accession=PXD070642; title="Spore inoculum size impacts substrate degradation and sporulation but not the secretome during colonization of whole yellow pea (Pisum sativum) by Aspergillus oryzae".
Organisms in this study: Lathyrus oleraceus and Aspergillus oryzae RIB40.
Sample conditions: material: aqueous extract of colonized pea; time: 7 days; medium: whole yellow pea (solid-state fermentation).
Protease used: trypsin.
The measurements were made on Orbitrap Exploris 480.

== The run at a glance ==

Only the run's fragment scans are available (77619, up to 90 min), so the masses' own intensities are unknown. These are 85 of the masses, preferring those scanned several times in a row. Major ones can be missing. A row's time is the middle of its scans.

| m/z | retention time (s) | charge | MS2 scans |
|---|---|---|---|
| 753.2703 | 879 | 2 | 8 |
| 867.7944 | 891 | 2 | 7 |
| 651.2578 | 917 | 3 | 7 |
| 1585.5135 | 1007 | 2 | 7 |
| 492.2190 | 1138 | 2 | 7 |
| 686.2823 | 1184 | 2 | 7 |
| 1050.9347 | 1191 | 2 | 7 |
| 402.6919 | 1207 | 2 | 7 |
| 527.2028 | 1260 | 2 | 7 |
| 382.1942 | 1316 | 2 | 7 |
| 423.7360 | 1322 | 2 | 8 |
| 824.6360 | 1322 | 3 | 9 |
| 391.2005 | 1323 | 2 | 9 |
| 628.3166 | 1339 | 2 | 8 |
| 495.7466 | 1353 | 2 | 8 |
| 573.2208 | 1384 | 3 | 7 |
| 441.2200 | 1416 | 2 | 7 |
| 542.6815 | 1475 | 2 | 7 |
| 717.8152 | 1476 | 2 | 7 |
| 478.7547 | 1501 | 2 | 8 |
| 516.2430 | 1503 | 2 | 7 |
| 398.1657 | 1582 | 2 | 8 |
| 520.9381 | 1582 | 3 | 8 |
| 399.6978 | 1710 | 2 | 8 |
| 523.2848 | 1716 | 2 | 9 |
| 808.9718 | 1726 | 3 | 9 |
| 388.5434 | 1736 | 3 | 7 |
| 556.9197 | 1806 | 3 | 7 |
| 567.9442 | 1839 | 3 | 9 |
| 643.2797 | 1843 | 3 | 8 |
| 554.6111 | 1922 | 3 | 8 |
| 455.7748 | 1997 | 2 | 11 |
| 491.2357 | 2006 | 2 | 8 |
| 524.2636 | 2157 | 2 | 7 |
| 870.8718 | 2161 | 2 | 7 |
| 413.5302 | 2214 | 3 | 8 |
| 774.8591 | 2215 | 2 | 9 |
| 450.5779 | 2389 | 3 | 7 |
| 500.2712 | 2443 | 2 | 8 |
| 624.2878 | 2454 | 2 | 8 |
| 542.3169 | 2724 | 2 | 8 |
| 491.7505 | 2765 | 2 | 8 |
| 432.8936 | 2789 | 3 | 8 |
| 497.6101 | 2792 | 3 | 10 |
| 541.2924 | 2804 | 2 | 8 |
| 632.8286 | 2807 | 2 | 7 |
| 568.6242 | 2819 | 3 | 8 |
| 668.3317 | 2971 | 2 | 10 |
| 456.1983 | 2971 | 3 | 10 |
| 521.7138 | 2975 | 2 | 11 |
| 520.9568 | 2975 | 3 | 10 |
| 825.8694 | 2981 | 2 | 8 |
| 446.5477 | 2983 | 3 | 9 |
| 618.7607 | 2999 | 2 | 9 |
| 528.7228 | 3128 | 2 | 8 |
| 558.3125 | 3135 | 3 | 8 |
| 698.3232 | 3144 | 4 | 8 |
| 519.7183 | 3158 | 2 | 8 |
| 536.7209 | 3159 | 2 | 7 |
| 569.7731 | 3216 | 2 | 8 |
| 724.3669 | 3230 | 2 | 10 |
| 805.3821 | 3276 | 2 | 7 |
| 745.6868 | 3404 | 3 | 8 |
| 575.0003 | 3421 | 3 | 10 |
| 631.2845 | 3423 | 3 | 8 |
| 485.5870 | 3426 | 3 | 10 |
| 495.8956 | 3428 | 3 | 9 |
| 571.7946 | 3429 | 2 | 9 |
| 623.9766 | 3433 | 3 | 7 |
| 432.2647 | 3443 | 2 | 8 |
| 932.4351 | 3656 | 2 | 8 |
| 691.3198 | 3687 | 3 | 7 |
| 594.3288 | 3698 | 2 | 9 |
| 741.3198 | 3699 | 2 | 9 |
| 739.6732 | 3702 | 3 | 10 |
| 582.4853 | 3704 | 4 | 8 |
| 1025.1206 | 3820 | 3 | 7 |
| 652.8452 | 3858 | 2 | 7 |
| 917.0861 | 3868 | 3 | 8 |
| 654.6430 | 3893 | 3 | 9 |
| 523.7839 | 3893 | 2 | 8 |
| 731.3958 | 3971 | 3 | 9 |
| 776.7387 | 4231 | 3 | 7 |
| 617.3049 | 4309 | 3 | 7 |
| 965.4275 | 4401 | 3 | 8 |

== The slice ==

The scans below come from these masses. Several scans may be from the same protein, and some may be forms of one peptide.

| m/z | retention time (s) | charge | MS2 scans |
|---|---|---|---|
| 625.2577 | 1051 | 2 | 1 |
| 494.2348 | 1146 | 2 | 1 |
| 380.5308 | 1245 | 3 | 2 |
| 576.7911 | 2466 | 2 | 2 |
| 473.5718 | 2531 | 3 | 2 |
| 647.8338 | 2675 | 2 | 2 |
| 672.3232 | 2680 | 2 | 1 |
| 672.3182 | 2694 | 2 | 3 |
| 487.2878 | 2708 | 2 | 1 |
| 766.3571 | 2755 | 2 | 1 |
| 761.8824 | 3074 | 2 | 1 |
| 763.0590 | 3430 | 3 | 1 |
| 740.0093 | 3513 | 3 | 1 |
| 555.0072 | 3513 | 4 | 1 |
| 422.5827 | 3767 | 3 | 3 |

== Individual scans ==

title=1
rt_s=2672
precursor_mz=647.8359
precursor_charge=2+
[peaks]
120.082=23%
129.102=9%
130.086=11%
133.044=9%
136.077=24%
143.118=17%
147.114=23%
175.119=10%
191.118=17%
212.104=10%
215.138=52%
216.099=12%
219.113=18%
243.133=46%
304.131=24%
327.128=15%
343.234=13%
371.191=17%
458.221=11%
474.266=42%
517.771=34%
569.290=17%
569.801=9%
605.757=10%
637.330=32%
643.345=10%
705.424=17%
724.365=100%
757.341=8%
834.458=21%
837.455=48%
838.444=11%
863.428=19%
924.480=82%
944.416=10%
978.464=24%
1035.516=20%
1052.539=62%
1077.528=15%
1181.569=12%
Likeliest peptide: LEQSLSYGLER (99%)
From: Coatomer subunit beta' (AO090011000577, Q2U058)
Ion assignments: 175.12 = y1+ | 474.27 = y4+ | 637.33 = y5+ | 724.37 = y6+ | 837.46 = y7+ | 924.48 = y8+ | 1052.54 = y9+ | 1181.57 = y10+ | 243.13 = b2+ | 371.19 = b3+ | 458.22 = b4+ | 1035.52 = y9-NH3+ | 517.77 = y9-H2O++ | 215.14 = a2+ | 216.10 = QS internal | 136.08 = imm Y

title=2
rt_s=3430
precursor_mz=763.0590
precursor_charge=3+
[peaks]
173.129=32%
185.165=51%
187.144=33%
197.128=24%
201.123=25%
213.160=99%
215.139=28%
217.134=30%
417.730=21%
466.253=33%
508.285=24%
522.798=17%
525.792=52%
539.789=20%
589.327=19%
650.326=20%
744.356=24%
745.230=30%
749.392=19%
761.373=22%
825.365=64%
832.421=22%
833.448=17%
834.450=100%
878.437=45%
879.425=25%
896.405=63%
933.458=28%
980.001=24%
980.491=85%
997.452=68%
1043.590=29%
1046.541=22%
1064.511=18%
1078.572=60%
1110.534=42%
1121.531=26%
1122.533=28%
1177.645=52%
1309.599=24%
Likeliest peptide: SIAVHPTQPFVLTASDDM(+15.99)TIK (90%)
From: Coatomer subunit beta' (AO090011000577, Q2U058)
Ion assignments: 825.37 = y7+ | 896.41 = y8+ | 997.45 = y9+ | 1110.53 = y10+ | 201.12 = b2+ | 508.29 = b5+ | 834.45 = b8+ | 417.73 = b8++ | 466.25 = b9++ | 1078.57 = b10+ | 539.79 = b10++ | 1177.65 = b11+ | 589.33 = b11++ | 761.37 = y7-CH4SO+ | 933.46 = y9-CH4SO+ | 1046.54 = y10-CH4SO+ | 173.13 = a2+ | 185.17 = VL-CO internal | 187.14 = LT-CO internal | 197.13 = LT-H2O internal | 213.16 = VL internal | 215.14 = LT internal

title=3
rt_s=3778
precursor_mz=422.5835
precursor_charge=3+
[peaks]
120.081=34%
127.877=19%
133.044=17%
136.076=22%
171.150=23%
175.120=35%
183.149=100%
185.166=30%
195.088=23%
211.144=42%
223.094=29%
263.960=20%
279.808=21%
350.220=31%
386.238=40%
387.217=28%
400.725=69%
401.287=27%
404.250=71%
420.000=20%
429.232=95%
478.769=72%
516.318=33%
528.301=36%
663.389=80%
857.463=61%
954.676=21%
Likeliest peptide: PLVVGHFDLIR (99%)
From: Histidinol-phosphatase (AO090206000105, Q2PIQ9)
Ion assignments: 175.12 = y1+ | 401.29 = y3+ | 516.32 = y4+ | 663.39 = y5+ | 400.73 = y6++ | 857.46 = y7+ | 429.23 = y7++ | 478.77 = y8++ | 528.30 = y9++ | 211.14 = b2+ | 183.15 = a2+ | 195.09 = GH internal | 120.08 = imm F

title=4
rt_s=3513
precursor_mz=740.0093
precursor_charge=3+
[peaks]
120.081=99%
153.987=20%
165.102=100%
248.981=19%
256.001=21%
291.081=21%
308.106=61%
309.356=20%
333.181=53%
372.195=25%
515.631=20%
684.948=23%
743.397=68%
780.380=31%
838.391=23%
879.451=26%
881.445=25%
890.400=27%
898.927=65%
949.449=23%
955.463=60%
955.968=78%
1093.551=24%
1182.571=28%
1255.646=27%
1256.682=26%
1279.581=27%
Likeliest peptide: FC(+57.02)LSDDSHGLDQVGLNFHR with an M+1 precursor (60%); alternatively something unlisted (40%)
From: Histidinol-phosphatase (AO090206000105, Q2PIQ9), if the peptide is right
Ion assignments: 743.40 = y6+ | 372.20 = y6++ | 1255.65 = y11+ | 898.93 = y16++ | 955.46 = y17++ | 308.11 = b2+ | 890.40 = y16-NH3++ | 120.08 = imm F | 955.97 = y17++ isotope

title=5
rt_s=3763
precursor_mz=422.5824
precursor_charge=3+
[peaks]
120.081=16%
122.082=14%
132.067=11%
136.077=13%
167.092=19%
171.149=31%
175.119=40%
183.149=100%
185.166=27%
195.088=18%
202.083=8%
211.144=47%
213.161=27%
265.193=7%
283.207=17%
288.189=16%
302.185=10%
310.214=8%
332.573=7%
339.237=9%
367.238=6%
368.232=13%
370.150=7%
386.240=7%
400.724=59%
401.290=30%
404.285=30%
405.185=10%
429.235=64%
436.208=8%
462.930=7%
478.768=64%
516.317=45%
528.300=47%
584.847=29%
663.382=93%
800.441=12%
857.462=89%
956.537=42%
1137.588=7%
Same precursor as scan 3 and at about the same time. Shared peaks include scan 3's y3+, y4+, y5+, y6++, y7+, y7++, y8++ and y9++.
Likeliest peptide: PLVVGHFDLIR (99%)
From: Histidinol-phosphatase (AO090206000105, Q2PIQ9)
Ion assignments: 175.12 = y1+ | 401.29 = y3+ | 516.32 = y4+ | 663.38 = y5+ | 800.44 = y6+ | 400.72 = y6++ | 857.46 = y7+ | 429.24 = y7++ | 956.54 = y8+ | 478.77 = y8++ | 528.30 = y9++ | 584.85 = y10++ | 211.14 = b2+ | 310.21 = b3+ | 302.19 = b6++ | 183.15 = a2+ | 167.09 = GH-CO internal | 185.17 = LV-CO internal | 195.09 = GH internal | 213.16 = LV internal | 120.08 = imm F

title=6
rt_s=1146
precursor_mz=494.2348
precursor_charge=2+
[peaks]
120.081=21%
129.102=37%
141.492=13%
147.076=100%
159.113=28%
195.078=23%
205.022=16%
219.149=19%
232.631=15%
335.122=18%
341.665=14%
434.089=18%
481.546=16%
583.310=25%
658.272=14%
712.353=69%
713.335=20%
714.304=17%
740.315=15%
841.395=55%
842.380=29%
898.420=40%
Likeliest peptide: KPLEDEEGA (99%)
From: DNA, SC005 (AO090005000269, Q2USW3)
Ion assignments: 147.08 = y2+ | 583.31 = b5+ | 712.35 = b6+ | 841.40 = b7+ | 898.42 = b8+

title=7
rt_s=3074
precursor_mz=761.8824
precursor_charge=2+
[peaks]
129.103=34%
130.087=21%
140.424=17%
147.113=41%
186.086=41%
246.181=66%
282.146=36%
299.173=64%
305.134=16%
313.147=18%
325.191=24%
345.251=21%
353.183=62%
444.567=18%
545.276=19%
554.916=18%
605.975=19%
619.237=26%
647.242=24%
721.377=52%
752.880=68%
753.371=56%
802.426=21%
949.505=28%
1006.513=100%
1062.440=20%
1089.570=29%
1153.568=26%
Likeliest peptide: QGIAM(+15.99)GFDDGAVVVK (99%)
From: Coatomer subunit beta' (AO090011000577, Q2U058)
Ion assignments: 147.11 = y1+ | 246.18 = y2+ | 345.25 = y3+ | 802.43 = y8+ | 949.51 = y9+ | 1006.51 = y10+ | 1153.57 = y11+ | 186.09 = b2+ | 299.17 = b3+ | 129.10 = y1-H2O+ | 130.09 = y1-NH3+ | 1089.57 = y11-CH4SO+ | 282.15 = b3-NH3+ | 353.18 = b4-NH3+ | 1062.44 = b11-NH3+ | 752.88 = precursor-H2O++ | 753.37 = precursor-NH3++

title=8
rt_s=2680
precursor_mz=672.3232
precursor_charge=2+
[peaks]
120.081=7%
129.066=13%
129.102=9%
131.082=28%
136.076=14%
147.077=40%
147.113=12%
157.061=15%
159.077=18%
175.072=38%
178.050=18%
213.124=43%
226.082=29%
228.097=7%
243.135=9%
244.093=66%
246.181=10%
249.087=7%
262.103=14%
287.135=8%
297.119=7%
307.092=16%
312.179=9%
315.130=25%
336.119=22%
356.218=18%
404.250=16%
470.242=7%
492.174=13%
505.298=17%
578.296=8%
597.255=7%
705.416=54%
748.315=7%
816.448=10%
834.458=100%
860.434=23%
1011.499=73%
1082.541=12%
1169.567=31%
Likeliest peptide: SSSANTDVNRHR (90%)
From: Amine oxidase (AO090005000103, Q2UT98)
Ion assignments: 312.18 = y2+ | 1011.50 = y8+ | 1082.54 = y9+ | 1169.57 = y10+ | 175.07 = b2+ | 262.10 = b3+ | 157.06 = b2-H2O+ | 244.09 = b3-H2O+ | 315.13 = b4-H2O+ | 147.08 = a2+ | 287.14 = ANT internal

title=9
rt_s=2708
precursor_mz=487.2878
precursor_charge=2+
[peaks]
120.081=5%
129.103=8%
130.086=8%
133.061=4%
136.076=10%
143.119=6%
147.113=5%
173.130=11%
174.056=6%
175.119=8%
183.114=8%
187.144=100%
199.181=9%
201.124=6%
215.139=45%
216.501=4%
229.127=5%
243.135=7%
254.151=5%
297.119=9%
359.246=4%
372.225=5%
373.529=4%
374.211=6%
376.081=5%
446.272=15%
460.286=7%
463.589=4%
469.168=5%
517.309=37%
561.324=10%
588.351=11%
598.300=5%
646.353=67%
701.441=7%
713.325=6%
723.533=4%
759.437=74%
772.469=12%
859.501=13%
Likeliest peptide: TLIEASLAR (98%)
From: Histidinol-phosphatase (AO090206000105, Q2PIQ9)
Ion assignments: 175.12 = y1+ | 446.27 = y4+ | 517.31 = y5+ | 646.35 = y6+ | 759.44 = y7+ | 215.14 = b2+ | 229.13 = y2-NH3+ | 187.14 = a2+ | 243.14 = IE internal
Probably co-isolated: LSALQTALR, 2+, precursor 486.79. Ions: 201.12 = b2+ | 460.29 = y4+ | 588.35 = y5+ | 772.47 = y7+ | 859.50 = y8+

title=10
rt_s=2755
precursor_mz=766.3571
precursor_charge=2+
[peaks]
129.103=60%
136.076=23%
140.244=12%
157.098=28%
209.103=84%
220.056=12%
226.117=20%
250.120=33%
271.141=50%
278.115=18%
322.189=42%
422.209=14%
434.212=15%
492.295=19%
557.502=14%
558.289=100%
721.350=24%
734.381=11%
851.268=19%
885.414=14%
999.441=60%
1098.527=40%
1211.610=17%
Likeliest peptide: GVNYVDYYPQADK (99%)
From: Coatomer subunit beta' (AO090011000577, Q2U058)
Ion assignments: 558.29 = y5+ | 721.35 = y6+ | 999.44 = y8+ | 1098.53 = y9+ | 157.10 = b2+ | 271.14 = b3+ | 434.21 = b4+ | 129.10 = a2+ | 226.12 = PQ internal | 250.12 = NY-CO internal | 278.12 = NY internal | 136.08 = imm Y

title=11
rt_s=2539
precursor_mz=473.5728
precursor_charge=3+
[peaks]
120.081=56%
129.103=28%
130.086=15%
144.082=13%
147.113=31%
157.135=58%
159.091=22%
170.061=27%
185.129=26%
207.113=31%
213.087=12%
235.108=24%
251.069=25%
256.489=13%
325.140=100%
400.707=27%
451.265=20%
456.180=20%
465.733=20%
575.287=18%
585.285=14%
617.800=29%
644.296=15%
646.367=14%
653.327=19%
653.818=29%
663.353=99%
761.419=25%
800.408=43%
Likeliest peptide: IASFEAHPDYIR (90%)
From: Coatomer subunit beta' (AO090011000577, Q2U058)
Ion assignments: 451.27 = y3+ | 663.35 = y5+ | 800.41 = y6+ | 400.71 = y6++ | 617.80 = y10++ | 653.33 = y11++ | 185.13 = b2+ | 157.14 = a2+ | 207.11 = SF-CO internal | 213.09 = PD internal | 235.11 = SF internal | 120.08 = imm F

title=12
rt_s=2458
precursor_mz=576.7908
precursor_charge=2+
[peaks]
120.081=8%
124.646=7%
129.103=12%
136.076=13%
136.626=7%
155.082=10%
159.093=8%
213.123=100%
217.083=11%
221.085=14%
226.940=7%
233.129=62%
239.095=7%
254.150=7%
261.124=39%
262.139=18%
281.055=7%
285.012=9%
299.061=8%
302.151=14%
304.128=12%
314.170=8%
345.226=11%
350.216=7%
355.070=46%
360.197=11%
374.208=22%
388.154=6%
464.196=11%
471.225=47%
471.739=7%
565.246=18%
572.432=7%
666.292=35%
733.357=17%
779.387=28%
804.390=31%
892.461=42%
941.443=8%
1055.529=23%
Likeliest peptide: PYLLTTSDDK (99%)
From: Coatomer subunit beta' (AO090011000577, Q2U058)
Ion assignments: 262.14 = y2+ | 464.20 = y4+ | 565.25 = y5+ | 666.29 = y6+ | 779.39 = y7+ | 892.46 = y8+ | 1055.53 = y9+ | 261.12 = b2+ | 374.21 = b3+ | 129.10 = y1-H2O+ | 233.13 = a2+ | 136.08 = imm Y

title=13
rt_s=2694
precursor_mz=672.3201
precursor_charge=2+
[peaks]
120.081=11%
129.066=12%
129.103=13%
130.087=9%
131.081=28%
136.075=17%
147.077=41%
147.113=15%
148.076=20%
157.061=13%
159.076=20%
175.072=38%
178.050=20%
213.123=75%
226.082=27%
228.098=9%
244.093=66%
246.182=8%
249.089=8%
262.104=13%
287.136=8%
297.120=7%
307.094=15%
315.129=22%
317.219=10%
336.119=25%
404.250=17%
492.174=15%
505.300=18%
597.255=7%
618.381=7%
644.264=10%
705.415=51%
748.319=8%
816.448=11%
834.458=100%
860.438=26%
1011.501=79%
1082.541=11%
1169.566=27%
The same precursor as scan 8 and at about the same time. The peaks in common include that scan's b2+, b3+, y8+, y9+ and y10+.
Likeliest peptide: SSSANTDVNRHR (90%)
From: Amine oxidase (AO090005000103, Q2UT98)
Ion assignments: 1011.50 = y8+ | 1082.54 = y9+ | 1169.57 = y10+ | 175.07 = b2+ | 262.10 = b3+ | 157.06 = b2-H2O+ | 244.09 = b3-H2O+ | 315.13 = b4-H2O+ | 147.08 = a2+ | 287.14 = ANT internal

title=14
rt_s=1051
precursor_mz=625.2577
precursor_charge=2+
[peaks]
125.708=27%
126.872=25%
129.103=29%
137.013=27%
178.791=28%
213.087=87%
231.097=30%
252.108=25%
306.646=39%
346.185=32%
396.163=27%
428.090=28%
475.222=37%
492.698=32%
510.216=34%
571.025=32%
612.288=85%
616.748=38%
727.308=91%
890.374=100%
Likeliest peptide: (+42.01)-STEYDHENGR (99%)
From: DNA, SC005 (AO090005000269, Q2USW3)
Ion assignments: 346.19 = y3+ | 475.22 = y4+ | 612.29 = y5+ | 306.65 = y5++ | 727.31 = y6+ | 890.37 = y7+ | 510.22 = y8++ | 231.10 = b2+ | 213.09 = b2-H2O+ | 616.75 = precursor-NH3++

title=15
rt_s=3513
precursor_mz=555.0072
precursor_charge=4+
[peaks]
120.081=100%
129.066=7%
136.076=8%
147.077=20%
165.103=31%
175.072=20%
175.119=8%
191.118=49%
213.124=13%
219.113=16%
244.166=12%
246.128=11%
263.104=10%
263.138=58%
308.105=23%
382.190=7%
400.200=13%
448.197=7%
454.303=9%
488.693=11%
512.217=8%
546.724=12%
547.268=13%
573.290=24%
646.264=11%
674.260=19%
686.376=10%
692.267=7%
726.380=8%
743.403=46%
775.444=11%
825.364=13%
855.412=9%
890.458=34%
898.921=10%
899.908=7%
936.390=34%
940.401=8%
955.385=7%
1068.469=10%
Likeliest peptide: FC(+57.02)LSDDSHGLDQVGLNFHR (90%)
From: Histidinol-phosphatase (AO090206000105, Q2PIQ9)
Ion assignments: 175.12 = y1+ | 573.29 = y4+ | 686.38 = y5+ | 743.40 = y6+ | 855.41 = y15++ | 898.92 = y16++ | 308.11 = b2+ | 120.08 = imm F

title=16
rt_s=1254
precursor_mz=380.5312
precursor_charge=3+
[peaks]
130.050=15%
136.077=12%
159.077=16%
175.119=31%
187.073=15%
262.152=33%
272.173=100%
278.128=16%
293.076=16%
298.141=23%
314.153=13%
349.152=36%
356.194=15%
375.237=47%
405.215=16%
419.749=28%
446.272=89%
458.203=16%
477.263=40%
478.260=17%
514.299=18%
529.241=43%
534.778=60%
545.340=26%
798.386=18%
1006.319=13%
Likeliest peptide: ADDRAPIEPR (99%)
From: DNA, SC005 (AO090005000269, Q2USW3)
Ion assignments: 175.12 = y1+ | 272.17 = y2+ | 514.30 = y4+ | 419.75 = y7++ | 477.26 = y8++ | 534.78 = y9++ | 187.07 = b2+ | 458.20 = b4+ | 529.24 = b5+ | 159.08 = a2+

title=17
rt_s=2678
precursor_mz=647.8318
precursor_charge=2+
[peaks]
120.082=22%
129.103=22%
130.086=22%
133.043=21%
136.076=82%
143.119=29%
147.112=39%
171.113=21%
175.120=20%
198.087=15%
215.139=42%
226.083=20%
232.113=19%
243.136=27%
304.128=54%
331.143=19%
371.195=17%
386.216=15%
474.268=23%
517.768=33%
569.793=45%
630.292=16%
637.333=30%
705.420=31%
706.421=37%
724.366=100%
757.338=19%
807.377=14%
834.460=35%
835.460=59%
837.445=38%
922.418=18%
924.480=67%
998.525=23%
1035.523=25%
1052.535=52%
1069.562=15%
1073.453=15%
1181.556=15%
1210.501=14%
Same precursor as scan 1 and at about the same time. The peaks in common include that scan's b3+, y1+, y4+, y5+, y6+, y7+, y8+ and y9+.
Likeliest peptide: LEQSLSYGLER (99%)
From: Coatomer subunit beta' (AO090011000577, Q2U058)
Ion assignments: 175.12 = y1+ | 474.27 = y4+ | 637.33 = y5+ | 724.37 = y6+ | 837.45 = y7+ | 924.48 = y8+ | 1052.54 = y9+ | 243.14 = b2+ | 371.20 = b3+ | 1035.52 = y9-NH3+ | 517.77 = y9-H2O++ | 215.14 = a2+ | 143.12 = GL-CO internal | 171.11 = GL internal | 136.08 = imm Y

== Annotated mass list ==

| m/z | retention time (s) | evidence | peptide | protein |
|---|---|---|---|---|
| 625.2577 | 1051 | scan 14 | (+42.01)-STEYDHENGR | DNA, SC005 (Q2USW3) |
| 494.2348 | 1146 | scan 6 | KPLEDEEGA | DNA, SC005 (Q2USW3) |
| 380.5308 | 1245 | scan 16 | ADDRAPIEPR | DNA, SC005 (Q2USW3) |
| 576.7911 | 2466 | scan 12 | PYLLTTSDDK | Coatomer subunit beta' (Q2U058) |
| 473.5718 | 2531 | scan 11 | IASFEAHPDYIR | Coatomer subunit beta' (Q2U058) |
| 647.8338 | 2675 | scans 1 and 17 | LEQSLSYGLER | Coatomer subunit beta' (Q2U058) |
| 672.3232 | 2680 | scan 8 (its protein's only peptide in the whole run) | SSSANTDVNRHR | Amine oxidase (Q2UT98) (rests on one peptide) |
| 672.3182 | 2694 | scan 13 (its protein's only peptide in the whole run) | SSSANTDVNRHR | Amine oxidase (Q2UT98) (rests on one peptide) |
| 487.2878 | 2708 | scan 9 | TLIEASLAR | Histidinol-phosphatase (Q2PIQ9) |
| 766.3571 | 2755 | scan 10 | GVNYVDYYPQADK | Coatomer subunit beta' (Q2U058) |
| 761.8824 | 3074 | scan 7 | QGIAM(+15.99)GFDDGAVVVK | Coatomer subunit beta' (Q2U058) |
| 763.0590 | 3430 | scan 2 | SIAVHPTQPFVLTASDDM(+15.99)TIK | Coatomer subunit beta' (Q2U058) |
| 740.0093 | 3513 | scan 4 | FC(+57.02)LSDDSHGLDQVGLNFHR with an M+1 precursor (uncertain) | Histidinol-phosphatase (Q2PIQ9), if the peptide is right |
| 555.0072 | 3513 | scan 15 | FC(+57.02)LSDDSHGLDQVGLNFHR | Histidinol-phosphatase (Q2PIQ9) |
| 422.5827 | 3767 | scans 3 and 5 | PLVVGHFDLIR | Histidinol-phosphatase (Q2PIQ9) |

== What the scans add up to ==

- Scans 1, 2, 7, 10, 11, 12 and 17: 6 peptides of Coatomer subunit beta' (AO090011000577, Q2U058). These scans cover residues 90-122, 186-208, 262-272 and 283-297 of its 852 residues.
- Scans 3, 5, 9 and 15: 3 peptides of Histidinol-phosphatase (AO090206000105, Q2PIQ9). These scans cover residues 102-110, 166-176 and 241-259 of its 307 residues. Scan 4 may belong here too.
- Scans 6, 14 and 16: 3 peptides of DNA, SC005 (AO090005000269, Q2USW3). These scans cover residues 2-11 and 45-63 of its 311 residues.